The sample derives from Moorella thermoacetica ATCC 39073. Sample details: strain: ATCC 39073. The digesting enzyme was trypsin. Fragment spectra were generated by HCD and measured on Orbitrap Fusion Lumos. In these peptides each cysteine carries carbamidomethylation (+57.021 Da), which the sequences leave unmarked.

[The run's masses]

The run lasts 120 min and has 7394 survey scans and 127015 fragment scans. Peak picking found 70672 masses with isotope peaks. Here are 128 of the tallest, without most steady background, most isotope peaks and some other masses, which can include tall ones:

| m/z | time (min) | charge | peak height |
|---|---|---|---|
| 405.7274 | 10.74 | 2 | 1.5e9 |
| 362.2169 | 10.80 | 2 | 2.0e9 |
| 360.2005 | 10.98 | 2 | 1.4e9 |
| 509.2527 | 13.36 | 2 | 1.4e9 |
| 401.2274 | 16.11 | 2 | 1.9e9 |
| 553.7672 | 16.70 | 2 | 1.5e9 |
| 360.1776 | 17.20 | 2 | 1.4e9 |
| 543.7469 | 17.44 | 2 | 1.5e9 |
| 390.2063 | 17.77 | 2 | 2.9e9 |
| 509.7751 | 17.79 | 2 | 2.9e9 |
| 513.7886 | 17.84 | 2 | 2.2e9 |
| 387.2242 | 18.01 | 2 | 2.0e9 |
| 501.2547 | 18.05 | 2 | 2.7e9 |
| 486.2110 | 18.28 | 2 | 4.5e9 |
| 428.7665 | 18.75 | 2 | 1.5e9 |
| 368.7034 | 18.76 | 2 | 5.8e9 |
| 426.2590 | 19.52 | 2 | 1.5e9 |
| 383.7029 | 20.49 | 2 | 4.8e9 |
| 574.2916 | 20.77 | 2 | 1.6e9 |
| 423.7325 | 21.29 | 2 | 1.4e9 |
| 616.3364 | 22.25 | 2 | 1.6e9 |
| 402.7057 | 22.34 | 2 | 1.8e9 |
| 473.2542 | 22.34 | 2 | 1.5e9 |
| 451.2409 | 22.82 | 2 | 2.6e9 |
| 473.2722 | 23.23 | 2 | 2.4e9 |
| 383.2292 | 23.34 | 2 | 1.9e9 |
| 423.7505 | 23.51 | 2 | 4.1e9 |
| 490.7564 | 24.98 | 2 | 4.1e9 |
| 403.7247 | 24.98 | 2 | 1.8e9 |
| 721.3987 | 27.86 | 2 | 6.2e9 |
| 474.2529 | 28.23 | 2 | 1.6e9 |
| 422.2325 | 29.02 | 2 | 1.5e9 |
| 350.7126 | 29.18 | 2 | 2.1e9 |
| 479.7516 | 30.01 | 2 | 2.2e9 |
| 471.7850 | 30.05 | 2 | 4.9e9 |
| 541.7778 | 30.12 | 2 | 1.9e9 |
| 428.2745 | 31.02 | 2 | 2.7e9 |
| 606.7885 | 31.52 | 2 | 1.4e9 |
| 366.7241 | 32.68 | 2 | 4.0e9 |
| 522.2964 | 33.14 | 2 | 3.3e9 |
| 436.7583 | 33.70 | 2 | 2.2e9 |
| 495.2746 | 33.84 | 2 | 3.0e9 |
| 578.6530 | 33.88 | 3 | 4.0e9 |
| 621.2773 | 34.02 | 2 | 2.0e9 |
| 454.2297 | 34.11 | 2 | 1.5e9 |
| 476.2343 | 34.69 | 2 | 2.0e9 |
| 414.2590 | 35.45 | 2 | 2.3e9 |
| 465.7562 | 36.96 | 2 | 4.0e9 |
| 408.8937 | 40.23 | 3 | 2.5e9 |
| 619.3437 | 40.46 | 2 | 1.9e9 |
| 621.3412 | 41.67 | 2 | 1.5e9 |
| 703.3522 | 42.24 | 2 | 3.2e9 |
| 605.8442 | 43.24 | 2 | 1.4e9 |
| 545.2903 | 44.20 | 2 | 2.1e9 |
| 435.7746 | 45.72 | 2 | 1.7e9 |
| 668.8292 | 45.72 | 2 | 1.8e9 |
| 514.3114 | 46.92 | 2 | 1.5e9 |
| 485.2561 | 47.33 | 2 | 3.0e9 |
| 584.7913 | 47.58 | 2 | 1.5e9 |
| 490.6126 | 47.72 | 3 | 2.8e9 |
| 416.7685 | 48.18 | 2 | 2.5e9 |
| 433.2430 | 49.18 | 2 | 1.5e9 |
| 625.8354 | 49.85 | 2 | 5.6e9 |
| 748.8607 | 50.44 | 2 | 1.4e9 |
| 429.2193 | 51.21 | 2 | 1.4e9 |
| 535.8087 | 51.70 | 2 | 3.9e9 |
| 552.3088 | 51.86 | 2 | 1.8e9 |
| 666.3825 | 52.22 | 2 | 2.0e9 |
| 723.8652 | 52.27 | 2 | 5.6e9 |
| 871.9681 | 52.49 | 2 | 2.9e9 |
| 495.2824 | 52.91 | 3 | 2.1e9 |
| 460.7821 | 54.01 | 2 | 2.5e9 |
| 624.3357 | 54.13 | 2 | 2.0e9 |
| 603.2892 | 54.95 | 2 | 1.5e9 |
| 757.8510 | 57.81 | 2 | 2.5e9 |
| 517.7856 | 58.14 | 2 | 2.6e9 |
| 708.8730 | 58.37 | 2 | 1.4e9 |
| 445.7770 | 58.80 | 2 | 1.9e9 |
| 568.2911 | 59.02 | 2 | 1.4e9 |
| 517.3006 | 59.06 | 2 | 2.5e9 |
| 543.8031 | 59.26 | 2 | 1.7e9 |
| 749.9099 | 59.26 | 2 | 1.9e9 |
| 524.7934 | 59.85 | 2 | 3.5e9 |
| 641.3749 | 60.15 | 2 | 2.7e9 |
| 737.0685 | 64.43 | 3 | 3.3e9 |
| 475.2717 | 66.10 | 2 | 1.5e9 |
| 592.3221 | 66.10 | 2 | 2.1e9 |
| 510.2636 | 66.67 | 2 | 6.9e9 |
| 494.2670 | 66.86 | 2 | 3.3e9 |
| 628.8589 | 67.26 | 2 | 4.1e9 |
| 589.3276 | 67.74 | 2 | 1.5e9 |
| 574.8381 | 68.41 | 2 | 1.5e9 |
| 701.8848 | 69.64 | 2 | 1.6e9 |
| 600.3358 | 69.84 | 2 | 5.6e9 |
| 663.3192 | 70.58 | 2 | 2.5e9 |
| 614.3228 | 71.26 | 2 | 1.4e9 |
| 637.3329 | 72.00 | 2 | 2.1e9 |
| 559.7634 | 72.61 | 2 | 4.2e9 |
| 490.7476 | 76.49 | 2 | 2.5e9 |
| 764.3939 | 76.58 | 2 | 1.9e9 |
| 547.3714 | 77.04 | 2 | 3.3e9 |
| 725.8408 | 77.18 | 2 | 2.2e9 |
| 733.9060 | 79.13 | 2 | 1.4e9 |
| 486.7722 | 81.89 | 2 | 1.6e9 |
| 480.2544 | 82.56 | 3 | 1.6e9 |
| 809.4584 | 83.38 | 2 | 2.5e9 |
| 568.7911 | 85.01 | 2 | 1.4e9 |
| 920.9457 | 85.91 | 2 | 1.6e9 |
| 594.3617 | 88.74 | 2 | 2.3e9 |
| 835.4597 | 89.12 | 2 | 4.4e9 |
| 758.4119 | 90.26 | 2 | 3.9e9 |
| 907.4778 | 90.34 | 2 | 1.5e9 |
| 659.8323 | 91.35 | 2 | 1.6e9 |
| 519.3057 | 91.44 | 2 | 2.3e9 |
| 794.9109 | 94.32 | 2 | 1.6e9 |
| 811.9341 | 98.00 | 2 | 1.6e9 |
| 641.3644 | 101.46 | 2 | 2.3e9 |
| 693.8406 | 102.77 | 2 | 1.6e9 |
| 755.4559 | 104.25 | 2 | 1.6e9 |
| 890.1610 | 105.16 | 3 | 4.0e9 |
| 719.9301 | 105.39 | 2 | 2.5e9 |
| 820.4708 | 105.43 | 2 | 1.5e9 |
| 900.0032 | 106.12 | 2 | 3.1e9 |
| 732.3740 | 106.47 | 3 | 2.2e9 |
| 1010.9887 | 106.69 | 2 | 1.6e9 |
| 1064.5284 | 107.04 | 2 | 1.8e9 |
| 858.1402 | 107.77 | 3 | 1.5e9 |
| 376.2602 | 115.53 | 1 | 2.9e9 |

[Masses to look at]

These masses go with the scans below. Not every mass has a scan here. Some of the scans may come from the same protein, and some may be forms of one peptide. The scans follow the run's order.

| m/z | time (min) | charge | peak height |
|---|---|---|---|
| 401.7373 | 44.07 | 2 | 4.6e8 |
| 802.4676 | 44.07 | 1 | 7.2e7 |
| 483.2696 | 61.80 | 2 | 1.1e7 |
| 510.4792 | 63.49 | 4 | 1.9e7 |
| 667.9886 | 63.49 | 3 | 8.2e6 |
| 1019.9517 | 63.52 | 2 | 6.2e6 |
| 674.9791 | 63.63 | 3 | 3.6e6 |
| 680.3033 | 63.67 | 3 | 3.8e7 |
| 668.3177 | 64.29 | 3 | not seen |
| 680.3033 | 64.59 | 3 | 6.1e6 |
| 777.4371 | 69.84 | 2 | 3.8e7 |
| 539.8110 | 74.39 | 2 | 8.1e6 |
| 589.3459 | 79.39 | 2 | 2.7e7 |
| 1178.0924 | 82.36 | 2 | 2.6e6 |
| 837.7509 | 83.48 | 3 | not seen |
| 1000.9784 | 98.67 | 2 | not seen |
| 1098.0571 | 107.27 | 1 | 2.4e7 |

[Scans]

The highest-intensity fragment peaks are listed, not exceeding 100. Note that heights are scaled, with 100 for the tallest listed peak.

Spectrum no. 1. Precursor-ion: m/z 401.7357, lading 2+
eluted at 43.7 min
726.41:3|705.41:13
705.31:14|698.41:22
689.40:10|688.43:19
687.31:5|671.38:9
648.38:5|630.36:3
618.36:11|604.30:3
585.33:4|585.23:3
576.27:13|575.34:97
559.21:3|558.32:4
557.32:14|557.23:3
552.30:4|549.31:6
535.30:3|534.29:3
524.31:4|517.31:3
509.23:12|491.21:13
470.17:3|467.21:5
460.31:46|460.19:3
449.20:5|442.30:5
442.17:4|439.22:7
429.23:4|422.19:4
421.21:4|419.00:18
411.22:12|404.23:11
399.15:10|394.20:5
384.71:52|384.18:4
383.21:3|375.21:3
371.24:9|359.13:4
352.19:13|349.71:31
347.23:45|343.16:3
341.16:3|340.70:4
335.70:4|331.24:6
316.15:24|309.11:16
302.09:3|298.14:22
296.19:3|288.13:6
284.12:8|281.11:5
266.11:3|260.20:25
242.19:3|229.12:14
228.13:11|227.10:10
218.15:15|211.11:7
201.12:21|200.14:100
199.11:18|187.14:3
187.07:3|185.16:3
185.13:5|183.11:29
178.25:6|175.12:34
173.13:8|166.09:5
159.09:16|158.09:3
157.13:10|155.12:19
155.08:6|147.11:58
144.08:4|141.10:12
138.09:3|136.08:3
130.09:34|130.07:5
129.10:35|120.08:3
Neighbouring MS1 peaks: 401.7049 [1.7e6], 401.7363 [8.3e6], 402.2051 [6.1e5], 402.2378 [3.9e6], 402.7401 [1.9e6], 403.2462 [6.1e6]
Potential peptides: {"NLDLSIK": "almost certain"}
Source protein: Formate--tetrahydrofolate ligase (fhs, Q2RM91)
Peak annotations: a2 at 200.14, y5 at 575.34, y1 at 147.11, y4 at 460.31, y3 at 347.23, y1-H2O at 129.10, y1-NH3 at 130.09, y2 at 260.20, DLS internal at 316.15, DLS-H2O internal at 298.14, y6 at 688.43, y5-H2O at 557.32, b2 at 228.13, b4-NH3 at 439.22, b2-NH3 at 211.11, y4-H2O at 442.30, LDLS internal at 429.23, y2-H2O at 242.19, b3 at 343.16

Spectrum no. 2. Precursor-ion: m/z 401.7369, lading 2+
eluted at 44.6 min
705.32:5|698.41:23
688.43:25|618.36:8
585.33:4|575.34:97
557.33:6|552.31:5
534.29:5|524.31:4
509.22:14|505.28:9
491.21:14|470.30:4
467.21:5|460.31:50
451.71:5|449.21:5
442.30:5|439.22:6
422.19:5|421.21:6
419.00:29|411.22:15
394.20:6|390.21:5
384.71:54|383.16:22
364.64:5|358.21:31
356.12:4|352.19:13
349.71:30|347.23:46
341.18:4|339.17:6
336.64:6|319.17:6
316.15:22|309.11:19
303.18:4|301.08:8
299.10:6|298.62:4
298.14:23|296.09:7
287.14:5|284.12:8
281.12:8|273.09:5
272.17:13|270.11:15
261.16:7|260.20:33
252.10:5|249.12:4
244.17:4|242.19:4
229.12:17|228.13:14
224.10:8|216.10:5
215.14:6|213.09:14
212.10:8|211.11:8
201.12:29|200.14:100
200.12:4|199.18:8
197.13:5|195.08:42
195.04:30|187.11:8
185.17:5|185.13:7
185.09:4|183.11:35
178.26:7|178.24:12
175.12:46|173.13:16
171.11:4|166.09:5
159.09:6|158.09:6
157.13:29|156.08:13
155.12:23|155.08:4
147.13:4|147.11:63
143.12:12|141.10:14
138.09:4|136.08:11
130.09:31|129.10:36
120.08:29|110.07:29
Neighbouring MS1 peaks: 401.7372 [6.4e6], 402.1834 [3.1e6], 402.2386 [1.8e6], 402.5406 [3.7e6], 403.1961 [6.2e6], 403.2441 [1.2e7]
Same precursor as scan 1. Shared peaks include that scan's b2, y1, y2, y3, y4, y5 and y6.
Potential peptides: {"NLDLSIK": "almost certain"}
Source protein: Formate--tetrahydrofolate ligase (fhs, Q2RM91)
Peak annotations: a2 at 200.14, y5 at 575.34, y1 at 147.11, y4 at 460.31, y3 at 347.23, y1-H2O at 129.10, y2 at 260.20, y1-NH3 at 130.09, y6 at 688.43, DLS-H2O internal at 298.14, DLS internal at 316.15, b2 at 228.13, b2-NH3 at 211.11, y5-H2O at 557.33, b4-NH3 at 439.22, y4-H2O at 442.30, y2-H2O at 242.19

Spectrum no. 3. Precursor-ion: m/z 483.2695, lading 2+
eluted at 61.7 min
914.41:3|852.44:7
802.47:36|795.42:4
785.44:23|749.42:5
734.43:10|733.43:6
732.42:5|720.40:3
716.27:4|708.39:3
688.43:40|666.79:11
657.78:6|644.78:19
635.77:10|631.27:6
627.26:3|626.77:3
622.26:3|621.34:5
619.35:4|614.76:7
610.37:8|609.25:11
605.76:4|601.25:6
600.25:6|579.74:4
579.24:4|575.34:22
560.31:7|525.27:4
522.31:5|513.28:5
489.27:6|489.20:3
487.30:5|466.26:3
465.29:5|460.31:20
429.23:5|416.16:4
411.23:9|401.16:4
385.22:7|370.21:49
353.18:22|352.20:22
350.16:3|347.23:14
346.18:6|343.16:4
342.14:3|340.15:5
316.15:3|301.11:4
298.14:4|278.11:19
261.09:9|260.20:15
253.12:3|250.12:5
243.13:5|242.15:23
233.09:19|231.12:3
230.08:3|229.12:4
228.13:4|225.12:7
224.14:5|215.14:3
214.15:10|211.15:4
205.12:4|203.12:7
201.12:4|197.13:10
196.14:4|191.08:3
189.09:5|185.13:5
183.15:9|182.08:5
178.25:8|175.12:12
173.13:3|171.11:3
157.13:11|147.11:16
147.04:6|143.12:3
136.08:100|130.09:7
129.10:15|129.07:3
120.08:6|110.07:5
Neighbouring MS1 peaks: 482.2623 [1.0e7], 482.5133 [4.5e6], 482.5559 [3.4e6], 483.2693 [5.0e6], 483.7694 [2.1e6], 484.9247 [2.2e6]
Compared with scan 2, the neutral mass is about 163.07 Da heavier. Recurring here: that scan's y1, y2, y3, y4, y5 and y6.
Potential peptides: {"YNLDLSIK": "almost certain"}
Source protein: Formate--tetrahydrofolate ligase (fhs, Q2RM91)
Peak annotations: imm Y at 136.08, y6 at 688.43, y7 at 802.47, y7-NH3 at 785.44, y5 at 575.34, y4 at 460.31, b2 at 278.11, y1 at 147.11, y2 at 260.20, y1-H2O at 129.10, y3 at 347.23, b2-NH3 at 261.09, y1-NH3 at 130.09, a2 at 250.12, LDLS internal at 429.23, NLD internal at 343.16, DLS-H2O internal at 298.14, b4-NH3 at 489.20, DLS internal at 316.15

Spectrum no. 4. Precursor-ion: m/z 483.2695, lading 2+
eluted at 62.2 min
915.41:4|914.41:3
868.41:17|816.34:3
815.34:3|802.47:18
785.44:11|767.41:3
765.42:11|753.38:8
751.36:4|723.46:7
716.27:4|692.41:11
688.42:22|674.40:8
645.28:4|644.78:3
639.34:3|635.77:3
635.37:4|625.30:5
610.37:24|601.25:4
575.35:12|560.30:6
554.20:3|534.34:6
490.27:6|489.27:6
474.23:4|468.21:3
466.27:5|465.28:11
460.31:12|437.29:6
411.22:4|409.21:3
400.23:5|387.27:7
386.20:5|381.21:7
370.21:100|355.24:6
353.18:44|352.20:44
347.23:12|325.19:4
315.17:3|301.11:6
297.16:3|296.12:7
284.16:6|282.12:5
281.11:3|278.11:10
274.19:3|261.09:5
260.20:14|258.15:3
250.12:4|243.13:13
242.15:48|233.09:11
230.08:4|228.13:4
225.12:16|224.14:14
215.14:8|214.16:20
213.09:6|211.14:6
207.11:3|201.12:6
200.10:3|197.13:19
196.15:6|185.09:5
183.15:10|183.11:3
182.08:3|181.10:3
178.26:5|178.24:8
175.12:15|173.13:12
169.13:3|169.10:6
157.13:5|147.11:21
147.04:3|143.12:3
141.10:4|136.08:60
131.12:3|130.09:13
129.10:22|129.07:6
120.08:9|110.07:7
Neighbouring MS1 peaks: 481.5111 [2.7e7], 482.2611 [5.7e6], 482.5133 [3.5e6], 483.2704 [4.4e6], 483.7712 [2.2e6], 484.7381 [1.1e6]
Same precursor as scan 3. Recurring here: scan 3's b2, y1, y2, y3, y4, y5, y6 and y7.
Potential peptides: {"YNLDLSIK": "almost certain"}
Source protein: Formate--tetrahydrofolate ligase (fhs, Q2RM91)
Peak annotations: imm Y at 136.08, y6 at 688.42, y1-H2O at 129.10, y1 at 147.11, y7 at 802.47, y2 at 260.20, y1-NH3 at 130.09, y5 at 575.35, y4 at 460.31, y3 at 347.23, y7-NH3 at 785.44, b2 at 278.11, b2-NH3 at 261.09, a2 at 250.12

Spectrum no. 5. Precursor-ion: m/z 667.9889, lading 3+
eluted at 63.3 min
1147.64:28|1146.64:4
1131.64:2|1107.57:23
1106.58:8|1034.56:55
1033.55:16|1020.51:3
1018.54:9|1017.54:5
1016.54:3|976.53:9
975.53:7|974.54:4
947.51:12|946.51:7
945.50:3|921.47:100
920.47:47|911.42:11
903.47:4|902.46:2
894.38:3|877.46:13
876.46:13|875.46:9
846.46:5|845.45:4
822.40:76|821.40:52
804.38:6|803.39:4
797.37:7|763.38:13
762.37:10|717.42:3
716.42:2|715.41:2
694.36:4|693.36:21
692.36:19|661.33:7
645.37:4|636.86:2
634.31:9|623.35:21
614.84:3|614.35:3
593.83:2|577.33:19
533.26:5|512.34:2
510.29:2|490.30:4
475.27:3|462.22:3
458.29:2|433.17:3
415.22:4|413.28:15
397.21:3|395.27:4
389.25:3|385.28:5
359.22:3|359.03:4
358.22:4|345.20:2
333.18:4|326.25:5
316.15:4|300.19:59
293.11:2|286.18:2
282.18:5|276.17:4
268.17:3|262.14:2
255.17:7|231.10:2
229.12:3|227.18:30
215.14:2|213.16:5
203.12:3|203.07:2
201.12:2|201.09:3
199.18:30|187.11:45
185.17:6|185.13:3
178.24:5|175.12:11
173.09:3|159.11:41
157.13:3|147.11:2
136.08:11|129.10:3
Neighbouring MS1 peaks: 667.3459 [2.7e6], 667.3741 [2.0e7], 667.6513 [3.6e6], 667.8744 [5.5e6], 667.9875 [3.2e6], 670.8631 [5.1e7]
Potential peptides: {"IATEIYGADGVNYTAEADK via the M+1 peak": "highly likely"}
Source protein: Formate--tetrahydrofolate ligase (fhs, Q2RM91)
Peak annotations: imm Y at 136.08, y8 at 911.42, y6 at 634.31, y7 at 797.37, y5 at 533.26, b4 at 415.22, y3-NH3 at 316.15, y3 at 333.18, a2 at 157.13, y1-H2O at 129.10, b2 at 185.13, y4 at 462.22, b3-H2O at 268.17, y8-NH3 at 894.38, b4-H2O at 397.21, b5-H2O at 510.29, b3 at 286.18, y1 at 147.11, y2 at 262.14

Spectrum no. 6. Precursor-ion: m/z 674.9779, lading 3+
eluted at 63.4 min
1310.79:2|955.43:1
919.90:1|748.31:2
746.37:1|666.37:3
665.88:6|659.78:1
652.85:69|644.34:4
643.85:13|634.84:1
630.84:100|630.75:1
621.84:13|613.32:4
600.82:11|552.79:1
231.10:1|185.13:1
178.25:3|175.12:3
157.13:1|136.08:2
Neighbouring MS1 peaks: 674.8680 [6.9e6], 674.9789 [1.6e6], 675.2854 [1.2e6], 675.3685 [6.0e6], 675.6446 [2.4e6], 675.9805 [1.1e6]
Potential peptides: {"IATEIYGADGVNYTAEADK plus a sodium ion in place of a proton (+21.982 Da), site not determined": "less likely"}
Source protein: Formate--tetrahydrofolate ligase (fhs, Q2RM91), if the peptide is right
Peak annotations: imm Y at 136.08, y14²⁺ at 748.31, y17²⁺ at 919.90, a2 at 157.13, b2 at 185.13, y18²⁺ at 955.43

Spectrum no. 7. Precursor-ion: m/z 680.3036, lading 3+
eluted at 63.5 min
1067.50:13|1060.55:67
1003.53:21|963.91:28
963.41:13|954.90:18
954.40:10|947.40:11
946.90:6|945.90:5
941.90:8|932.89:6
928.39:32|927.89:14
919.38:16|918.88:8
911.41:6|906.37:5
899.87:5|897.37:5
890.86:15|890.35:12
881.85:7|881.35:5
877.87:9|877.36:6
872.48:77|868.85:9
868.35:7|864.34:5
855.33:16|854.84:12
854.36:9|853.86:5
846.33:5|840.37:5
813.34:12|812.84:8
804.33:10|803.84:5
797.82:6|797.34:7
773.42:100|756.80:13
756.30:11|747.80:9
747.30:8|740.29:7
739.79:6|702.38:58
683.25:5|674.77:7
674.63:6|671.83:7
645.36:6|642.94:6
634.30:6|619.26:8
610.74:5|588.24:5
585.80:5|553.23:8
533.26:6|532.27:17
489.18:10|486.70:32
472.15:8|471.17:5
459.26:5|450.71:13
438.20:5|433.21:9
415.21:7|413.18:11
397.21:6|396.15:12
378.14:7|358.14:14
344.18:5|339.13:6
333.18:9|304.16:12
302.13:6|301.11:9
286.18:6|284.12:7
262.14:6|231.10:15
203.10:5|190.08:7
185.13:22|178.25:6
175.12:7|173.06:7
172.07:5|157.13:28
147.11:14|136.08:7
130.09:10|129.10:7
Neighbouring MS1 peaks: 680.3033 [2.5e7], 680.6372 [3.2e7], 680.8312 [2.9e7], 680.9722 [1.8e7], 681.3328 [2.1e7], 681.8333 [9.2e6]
Potential peptides: {"IATEIYGADGVNYTAEADK + a calcium ion in place of two protons (+37.947 Da) (site open)": "highly likely"}
Source protein: Formate--tetrahydrofolate ligase (fhs, Q2RM91)
Peak annotations: a2 at 157.13, y18²⁺ iso1 at 963.91, b2 at 185.13, y18-NH3²⁺ at 954.90, y17-NH3²⁺ at 919.38, y17²⁺ at 927.89, y1 at 147.11, y18²⁺ at 963.41, y14²⁺ iso1 at 756.80, y10 at 1067.50, y15²⁺ iso1 at 813.34, y14²⁺ at 756.30, y1-NH3 at 130.09, y15-NH3²⁺ at 804.33, y14-NH3²⁺ at 747.80, y3 at 333.18, y16²⁺ iso1 at 877.87, y16-NH3²⁺ at 868.85, y17-H2O²⁺ at 918.88, y15²⁺ at 812.84, y14-H2O²⁺ at 747.30, y16-H2O²⁺ at 868.35, y1-H2O at 129.10, y13²⁺ at 674.77, imm Y at 136.08, ATE-H2O internal at 284.12, b4 at 415.21, y5 at 533.26, y2 at 262.14, parent-NH3³⁺ at 674.63, y16²⁺ at 877.36, y8 at 911.41, y6 at 634.30, ATE internal at 302.13, b3 at 286.18, b4-H2O at 397.21, y15-H2O²⁺ at 803.84, TEI internal at 344.18, y11²⁺ at 610.74

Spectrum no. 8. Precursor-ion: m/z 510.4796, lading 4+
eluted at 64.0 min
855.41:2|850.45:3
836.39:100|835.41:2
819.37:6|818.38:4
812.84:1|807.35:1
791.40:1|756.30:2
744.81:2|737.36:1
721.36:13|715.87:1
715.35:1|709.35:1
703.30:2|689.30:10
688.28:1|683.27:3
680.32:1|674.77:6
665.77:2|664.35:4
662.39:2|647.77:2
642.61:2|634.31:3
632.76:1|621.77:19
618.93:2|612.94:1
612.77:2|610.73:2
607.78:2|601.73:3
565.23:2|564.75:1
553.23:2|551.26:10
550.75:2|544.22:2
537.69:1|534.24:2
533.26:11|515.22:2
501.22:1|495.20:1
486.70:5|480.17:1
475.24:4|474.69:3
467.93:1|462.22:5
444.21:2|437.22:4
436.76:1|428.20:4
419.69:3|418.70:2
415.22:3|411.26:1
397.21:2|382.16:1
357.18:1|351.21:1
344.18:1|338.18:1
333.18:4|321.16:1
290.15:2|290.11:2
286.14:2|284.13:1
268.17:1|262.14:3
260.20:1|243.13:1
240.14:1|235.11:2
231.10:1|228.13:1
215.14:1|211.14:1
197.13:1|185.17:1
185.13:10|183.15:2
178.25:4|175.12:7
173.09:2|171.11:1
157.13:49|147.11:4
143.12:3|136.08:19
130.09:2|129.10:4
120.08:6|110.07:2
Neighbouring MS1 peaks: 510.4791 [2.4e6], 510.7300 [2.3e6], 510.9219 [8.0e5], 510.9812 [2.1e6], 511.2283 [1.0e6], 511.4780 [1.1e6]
Same neutral mass as scan 7, in a different charge state. Shared peaks include that scan's y1, y2, y3, y5, y6, y13²⁺, y14²⁺ and y15²⁺.
Potential peptides: {"IATEIYGADGVNYTAEADK with a calcium ion in place of two protons (+37.947 Da) (unlocalised)": "highly likely"}
Source protein: Formate--tetrahydrofolate ligase (fhs, Q2RM91)
Peak annotations: a2 at 157.13, imm Y at 136.08, y5 at 533.26, b2 at 185.13, y13²⁺ at 674.77, y4 at 462.22, y3 at 333.18, y1 at 147.11, y1-H2O at 129.10, y6 at 634.31, y2 at 262.14, y11-H2O²⁺ at 601.73, b4 at 415.22, y14²⁺ at 756.30, y4-H2O at 444.21, y1-NH3 at 130.09, y13-H2O²⁺ at 665.77, b4-H2O at 397.21, b3-H2O at 268.17, y15²⁺ at 812.84, TEI internal at 344.18

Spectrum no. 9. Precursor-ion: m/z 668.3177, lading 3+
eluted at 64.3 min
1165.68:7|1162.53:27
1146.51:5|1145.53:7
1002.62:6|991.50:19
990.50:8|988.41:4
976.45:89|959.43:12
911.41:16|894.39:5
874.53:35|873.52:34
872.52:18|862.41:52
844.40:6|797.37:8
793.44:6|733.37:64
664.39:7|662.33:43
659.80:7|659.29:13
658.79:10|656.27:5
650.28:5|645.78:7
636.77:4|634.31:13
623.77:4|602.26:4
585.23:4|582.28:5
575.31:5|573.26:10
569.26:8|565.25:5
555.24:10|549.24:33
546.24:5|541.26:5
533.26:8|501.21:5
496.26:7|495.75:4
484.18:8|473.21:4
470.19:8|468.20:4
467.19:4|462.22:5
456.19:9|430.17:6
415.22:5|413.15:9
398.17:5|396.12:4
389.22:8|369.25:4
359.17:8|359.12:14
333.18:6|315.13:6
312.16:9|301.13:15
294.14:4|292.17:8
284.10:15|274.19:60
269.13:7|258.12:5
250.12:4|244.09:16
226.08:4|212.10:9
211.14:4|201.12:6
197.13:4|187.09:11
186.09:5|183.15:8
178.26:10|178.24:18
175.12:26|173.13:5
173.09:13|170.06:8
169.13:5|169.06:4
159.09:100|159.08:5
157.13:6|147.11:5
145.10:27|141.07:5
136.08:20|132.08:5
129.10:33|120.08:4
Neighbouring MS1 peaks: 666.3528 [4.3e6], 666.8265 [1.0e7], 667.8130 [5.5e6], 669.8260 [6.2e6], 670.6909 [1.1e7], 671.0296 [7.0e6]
Potential peptides: {"IATEIYGADGVNYTAEADK via the M+2 peak": "highly likely", "IATEIYGADGVN(deam)YTAEADK via the M+1 peak": "less likely"}
Deamidation and a 13C precursor both add about 1 Da.
Source protein: Formate--tetrahydrofolate ligase (fhs, Q2RM91)
Peak annotations for the first candidate: y1-H2O at 129.10, imm Y at 136.08, y8 at 911.41, y6 at 634.31, y5 at 533.26, y7 at 797.37, y3 at 333.18, a2 at 157.13, y5-H2O²⁺ at 258.12, y4 at 462.22, y1 at 147.11, b4 at 415.22, y8-NH3 at 894.39

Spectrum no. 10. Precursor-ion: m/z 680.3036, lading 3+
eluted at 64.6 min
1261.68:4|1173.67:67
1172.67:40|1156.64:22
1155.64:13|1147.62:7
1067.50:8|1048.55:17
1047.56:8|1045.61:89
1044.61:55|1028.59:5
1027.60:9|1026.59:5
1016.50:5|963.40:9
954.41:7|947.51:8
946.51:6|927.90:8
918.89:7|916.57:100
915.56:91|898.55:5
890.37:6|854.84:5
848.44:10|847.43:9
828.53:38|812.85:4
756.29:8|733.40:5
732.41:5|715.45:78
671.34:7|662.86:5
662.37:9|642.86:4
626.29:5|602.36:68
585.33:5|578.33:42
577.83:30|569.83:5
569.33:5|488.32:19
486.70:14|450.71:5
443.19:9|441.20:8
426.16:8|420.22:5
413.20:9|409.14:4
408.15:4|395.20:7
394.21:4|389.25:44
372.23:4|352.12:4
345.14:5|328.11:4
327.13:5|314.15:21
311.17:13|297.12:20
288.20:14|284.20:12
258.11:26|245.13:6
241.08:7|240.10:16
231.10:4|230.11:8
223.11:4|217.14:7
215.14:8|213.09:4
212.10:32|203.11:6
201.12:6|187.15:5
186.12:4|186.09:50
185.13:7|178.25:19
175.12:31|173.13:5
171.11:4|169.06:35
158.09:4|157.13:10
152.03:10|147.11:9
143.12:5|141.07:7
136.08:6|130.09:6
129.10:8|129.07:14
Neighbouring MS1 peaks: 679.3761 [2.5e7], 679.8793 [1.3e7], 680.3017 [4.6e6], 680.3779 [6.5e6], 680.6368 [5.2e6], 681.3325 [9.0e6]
Potential peptides: no peptide assigned

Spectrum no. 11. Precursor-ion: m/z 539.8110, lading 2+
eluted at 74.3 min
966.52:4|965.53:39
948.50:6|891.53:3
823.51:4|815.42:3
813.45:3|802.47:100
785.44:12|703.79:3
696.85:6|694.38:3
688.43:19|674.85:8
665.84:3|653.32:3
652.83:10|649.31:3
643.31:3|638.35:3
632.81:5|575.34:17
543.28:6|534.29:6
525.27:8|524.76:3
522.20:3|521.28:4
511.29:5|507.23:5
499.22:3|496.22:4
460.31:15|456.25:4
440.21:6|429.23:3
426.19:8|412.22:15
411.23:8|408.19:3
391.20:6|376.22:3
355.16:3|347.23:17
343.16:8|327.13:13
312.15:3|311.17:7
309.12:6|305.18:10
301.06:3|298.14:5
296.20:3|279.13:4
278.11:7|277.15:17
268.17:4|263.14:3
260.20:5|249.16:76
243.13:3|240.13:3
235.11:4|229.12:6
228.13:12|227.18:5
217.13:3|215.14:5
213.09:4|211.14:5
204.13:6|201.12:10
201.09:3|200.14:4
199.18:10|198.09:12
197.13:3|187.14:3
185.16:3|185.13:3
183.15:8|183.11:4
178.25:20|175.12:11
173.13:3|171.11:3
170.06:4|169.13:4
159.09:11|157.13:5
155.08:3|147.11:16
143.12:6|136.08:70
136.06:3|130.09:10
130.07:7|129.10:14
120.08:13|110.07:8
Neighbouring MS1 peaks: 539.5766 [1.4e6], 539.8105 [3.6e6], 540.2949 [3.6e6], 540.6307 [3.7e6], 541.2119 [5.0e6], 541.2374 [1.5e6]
Relative to scan 3, the neutral mass is about 113.08 Da heavier. Recurring here: that scan's y1, y2, y3, y4, y5, y6 and y7. Shifted by that mass: scan 3's b2 to 391.20 (b3 here).
Potential peptides: {"LYNLDLSIK": "almost certain"}
Source protein: Formate--tetrahydrofolate ligase (fhs, Q2RM91)
Peak annotations: y7 at 802.47, a2 at 249.16, imm Y at 136.08, y8 at 965.53, y6 at 688.43, y5 at 575.34, b2 at 277.15, y3 at 347.23, y1 at 147.11, y4 at 460.31, y1-H2O at 129.10, NL internal at 228.13, y7-NH3 at 785.44, LS internal at 201.12, y1-NH3 at 130.09, NLD internal at 343.16, YN internal at 278.11, LD internal at 229.12, b3 at 391.20, y8-NH3 at 948.50, y2 at 260.20, NL-CO internal at 200.14, NLDL internal at 456.25, LS-H2O internal at 183.11, LDLS internal at 429.23, LS-CO internal at 173.13

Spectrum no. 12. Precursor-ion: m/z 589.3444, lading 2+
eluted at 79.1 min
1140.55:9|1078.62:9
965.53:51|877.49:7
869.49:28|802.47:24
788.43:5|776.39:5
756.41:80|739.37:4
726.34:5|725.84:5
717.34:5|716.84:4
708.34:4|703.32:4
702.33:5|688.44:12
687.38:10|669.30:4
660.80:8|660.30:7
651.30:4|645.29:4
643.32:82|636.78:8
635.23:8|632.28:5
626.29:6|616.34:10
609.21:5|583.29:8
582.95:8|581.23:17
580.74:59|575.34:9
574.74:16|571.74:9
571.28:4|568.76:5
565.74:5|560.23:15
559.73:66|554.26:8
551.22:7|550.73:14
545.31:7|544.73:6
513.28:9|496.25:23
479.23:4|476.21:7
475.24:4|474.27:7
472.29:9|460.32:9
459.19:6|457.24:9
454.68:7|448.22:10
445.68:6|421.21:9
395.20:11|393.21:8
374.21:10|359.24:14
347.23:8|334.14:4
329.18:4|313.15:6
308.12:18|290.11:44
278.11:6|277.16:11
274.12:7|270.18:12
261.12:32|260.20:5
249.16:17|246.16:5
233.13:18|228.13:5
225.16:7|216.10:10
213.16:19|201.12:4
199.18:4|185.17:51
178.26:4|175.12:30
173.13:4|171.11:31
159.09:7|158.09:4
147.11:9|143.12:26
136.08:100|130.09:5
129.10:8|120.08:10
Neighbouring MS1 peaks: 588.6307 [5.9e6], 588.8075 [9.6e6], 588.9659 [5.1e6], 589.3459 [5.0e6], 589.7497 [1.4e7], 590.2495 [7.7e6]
Compared with scan 11, this peptide measures about 99.07 Da heavier. The peaks in common include scan 11's y1, y2, y3, y4, y5, y7 and y8.
Potential peptides: {"VLYNLDLSIK": "almost certain"}
Source protein: Formate--tetrahydrofolate ligase (fhs, Q2RM91)
Peak annotations: imm Y at 136.08, y8 at 965.53, a2 at 185.17, y7 at 802.47, b2 at 213.16, y5 at 575.34, y1 at 147.11, y4 at 460.32, y9 at 1078.62, y3 at 347.23, y1-H2O at 129.10, y8-H2O²⁺ at 474.27, y1-NH3 at 130.09, y2 at 260.20

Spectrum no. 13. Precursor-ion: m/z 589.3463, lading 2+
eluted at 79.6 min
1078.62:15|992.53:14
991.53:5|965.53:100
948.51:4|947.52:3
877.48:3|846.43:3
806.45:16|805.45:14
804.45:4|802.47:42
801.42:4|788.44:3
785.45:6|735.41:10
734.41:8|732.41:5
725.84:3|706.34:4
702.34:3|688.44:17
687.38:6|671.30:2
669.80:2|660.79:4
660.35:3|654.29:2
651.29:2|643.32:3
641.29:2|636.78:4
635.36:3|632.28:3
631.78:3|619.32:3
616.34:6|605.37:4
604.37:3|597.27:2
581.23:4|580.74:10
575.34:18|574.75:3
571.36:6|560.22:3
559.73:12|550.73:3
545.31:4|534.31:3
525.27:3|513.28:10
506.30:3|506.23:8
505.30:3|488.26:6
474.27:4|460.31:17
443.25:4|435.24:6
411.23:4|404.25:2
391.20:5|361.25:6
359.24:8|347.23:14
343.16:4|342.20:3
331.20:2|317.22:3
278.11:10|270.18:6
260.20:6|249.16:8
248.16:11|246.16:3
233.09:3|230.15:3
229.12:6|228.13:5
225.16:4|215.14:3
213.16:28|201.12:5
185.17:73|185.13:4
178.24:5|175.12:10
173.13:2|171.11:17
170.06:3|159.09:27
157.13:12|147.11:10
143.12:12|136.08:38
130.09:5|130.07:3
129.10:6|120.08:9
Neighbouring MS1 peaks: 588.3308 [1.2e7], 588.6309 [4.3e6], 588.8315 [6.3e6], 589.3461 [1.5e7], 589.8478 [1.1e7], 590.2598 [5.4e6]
Same precursor as scan 12 and at about the same time. Shared peaks include that scan's y1, y2, y3, y4, y5, y7, y8 and y9.
Potential peptides: {"VLYNLDLSIK": "almost certain"}
Source protein: Formate--tetrahydrofolate ligase (fhs, Q2RM91)
Peak annotations: y8 at 965.53, a2 at 185.17, y7 at 802.47, imm Y at 136.08, b2 at 213.16, y5 at 575.34, y4 at 460.31, y9 at 1078.62, y3 at 347.23, y1 at 147.11, YN internal at 278.11, YNLD internal at 506.23, LD internal at 229.12, y2 at 260.20, y7-NH3 at 785.45, y1-H2O at 129.10, LS internal at 201.12, y1-NH3 at 130.09, NL internal at 228.13, LYN internal at 391.20, NLD internal at 343.16, y8-H2O²⁺ at 474.27, y8-NH3 at 948.51, y8-H2O at 947.52, LDL internal at 342.20, LS-CO internal at 173.13

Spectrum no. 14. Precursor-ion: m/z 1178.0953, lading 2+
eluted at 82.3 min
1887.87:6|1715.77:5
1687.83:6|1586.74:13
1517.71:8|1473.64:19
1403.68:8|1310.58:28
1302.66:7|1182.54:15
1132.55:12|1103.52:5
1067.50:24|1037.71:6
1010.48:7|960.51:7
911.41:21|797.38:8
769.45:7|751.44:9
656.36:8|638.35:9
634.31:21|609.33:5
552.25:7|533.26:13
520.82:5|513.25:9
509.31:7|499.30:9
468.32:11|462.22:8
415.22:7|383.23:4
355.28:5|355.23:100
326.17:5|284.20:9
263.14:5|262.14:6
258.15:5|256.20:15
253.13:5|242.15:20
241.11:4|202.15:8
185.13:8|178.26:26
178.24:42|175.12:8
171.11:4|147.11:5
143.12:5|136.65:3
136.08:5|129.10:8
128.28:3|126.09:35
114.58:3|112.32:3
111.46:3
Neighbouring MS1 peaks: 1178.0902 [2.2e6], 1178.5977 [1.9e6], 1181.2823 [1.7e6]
Against scan 8, the neutral mass is about 316.29 Da heavier. Recurring here: that scan's b2, y1, y2, y4, y5 and y6.
Potential peptides: {"IAK(ac)IATEIYGADGVNYTAEADK": "highly likely"}
Source protein: Formate--tetrahydrofolate ligase (fhs, Q2RM91)
Peak annotations: b3 at 355.23, imm K(ac)-NH3 at 126.09, y13 at 1310.58, y10 at 1067.50, y6 at 634.31, y8 at 911.41, AK(ac) internal at 242.15, y14 at 1473.64, y11 at 1182.54, K(ac)I-CO internal at 256.20, y5 at 533.26, y15 at 1586.74, b4 at 468.32, K(ac)I internal at 284.20, b7-H2O at 751.44, y7 at 797.38, y1-H2O at 129.10, b2 at 185.13, y4 at 462.22, y9 at 1010.48, b7 at 769.45, IATE internal at 415.22, y2 at 262.14, y18 at 1887.87, y1 at 147.11, imm K(ac) at 143.12, imm Y at 136.08, y16 at 1715.77

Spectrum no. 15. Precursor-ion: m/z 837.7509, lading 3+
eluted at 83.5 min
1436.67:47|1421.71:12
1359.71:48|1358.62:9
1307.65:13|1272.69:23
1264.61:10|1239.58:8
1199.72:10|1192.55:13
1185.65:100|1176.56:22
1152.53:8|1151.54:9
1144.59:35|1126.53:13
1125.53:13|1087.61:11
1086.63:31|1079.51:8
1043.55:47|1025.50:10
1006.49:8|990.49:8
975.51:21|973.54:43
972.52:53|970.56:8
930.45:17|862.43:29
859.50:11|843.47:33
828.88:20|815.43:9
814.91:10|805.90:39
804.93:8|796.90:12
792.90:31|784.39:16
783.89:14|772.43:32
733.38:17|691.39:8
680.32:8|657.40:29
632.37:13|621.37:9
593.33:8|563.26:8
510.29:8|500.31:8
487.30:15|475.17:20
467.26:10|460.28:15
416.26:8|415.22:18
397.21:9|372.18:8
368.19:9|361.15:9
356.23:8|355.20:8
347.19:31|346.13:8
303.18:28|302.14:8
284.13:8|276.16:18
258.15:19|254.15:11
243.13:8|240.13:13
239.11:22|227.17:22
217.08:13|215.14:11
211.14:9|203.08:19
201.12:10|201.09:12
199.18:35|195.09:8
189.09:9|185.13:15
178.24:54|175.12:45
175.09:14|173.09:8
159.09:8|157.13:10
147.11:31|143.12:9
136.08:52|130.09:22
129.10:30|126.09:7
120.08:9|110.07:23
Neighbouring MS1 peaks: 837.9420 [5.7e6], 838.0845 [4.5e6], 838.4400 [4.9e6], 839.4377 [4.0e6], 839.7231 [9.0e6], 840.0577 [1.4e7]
Potential peptides: {"IATEIYGADGVNYTAEADK(ac)AIQR": "highly likely"}
Source protein: Formate--tetrahydrofolate ligase (fhs, Q2RM91)
Peak annotations: y8 at 972.52, imm Y at 136.08, y9 at 1043.55, y1 at 175.12, y10 at 1144.59, y7 at 843.47, y6 at 772.43, y5 at 657.40, y2 at 303.18, b4 at 415.22, b2 at 185.13, y4 at 487.30, y11 at 1307.65, y12 at 1421.71, a2 at 157.13, imm K(ac) at 143.12, b4-H2O at 397.21, ATE internal at 302.14, b5-H2O at 510.29, ATE-H2O internal at 284.13, y3 at 416.26, imm K(ac)-NH3 at 126.09

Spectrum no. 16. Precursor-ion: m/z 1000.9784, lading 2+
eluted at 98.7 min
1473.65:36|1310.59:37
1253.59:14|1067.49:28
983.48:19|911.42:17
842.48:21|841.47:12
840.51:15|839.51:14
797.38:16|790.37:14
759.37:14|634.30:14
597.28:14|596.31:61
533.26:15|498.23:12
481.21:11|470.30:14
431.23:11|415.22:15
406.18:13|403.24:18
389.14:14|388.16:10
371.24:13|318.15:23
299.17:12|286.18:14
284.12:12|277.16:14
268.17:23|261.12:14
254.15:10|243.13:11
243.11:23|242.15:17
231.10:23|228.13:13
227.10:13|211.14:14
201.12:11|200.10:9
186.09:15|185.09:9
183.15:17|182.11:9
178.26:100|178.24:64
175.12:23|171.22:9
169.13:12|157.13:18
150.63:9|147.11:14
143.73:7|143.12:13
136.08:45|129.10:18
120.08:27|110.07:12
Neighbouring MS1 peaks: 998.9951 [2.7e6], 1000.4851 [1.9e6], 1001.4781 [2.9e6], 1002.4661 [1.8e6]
Against scan 7, the neutral mass is about 37.95 Da lighter. The peaks in common include that scan's b3, b4, y1, y5, y6, y8 and y10.
Potential peptides: {"IATEIYGADGVNYTAEADK": "almost certain"}
Source protein: Formate--tetrahydrofolate ligase (fhs, Q2RM91)
Peak annotations: imm Y at 136.08, y13 at 1310.59, y14 at 1473.65, y10 at 1067.49, b3-H2O at 268.17, a2 at 157.13, y1-H2O at 129.10, y8 at 911.42, y7 at 797.38, b4 at 415.22, y5 at 533.26, y6 at 634.30, b3 at 286.18, y1 at 147.11, y12 at 1253.59

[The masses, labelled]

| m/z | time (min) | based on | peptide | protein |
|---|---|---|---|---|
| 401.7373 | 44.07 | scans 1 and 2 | NLDLSIK | fhs |
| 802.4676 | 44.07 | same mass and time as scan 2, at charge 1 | NLDLSIK | fhs |
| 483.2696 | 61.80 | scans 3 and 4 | YNLDLSIK | fhs |
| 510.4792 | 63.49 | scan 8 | IATEIYGADGVNYTAEADK with a calcium ion in place of two protons (+37.947 Da); the site is not settled | fhs |
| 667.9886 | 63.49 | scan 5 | IATEIYGADGVNYTAEADK via the M+1 peak | fhs |
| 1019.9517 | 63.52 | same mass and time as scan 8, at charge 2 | IATEIYGADGVNYTAEADK and a calcium ion in place of two protons (+37.947 Da), position not fixed by the fragments | fhs |
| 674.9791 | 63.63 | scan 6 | IATEIYGADGVNYTAEADK and a sodium ion in place of a proton (+21.982 Da), position not fixed by the fragments (only a guess) | fhs, if the peptide is right |
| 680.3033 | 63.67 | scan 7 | IATEIYGADGVNYTAEADK + a calcium ion in place of two protons (+37.947 Da) (site open) | fhs |
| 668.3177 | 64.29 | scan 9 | IATEIYGADGVNYTAEADK via the M+2 peak | fhs |
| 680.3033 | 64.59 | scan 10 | unknown | - |
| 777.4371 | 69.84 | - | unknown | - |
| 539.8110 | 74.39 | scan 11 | LYNLDLSIK | fhs |
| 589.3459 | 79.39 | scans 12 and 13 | VLYNLDLSIK | fhs |
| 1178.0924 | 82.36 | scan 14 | IAK(ac)IATEIYGADGVNYTAEADK | fhs |
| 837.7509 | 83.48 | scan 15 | IATEIYGADGVNYTAEADK(ac)AIQR | fhs |
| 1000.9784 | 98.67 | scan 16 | IATEIYGADGVNYTAEADK | fhs |
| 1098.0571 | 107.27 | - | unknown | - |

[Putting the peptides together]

- Scans 1, 2, 3, 4, 5, 7, 8, 9, 11, 12, 13, 14, 15 and 16: 7 peptides of Formate--tetrahydrofolate ligase (fhs, Q2RM91). These scans cover residues 439-448 and 451-476 of its 559 residues. Scan 6 may belong here too.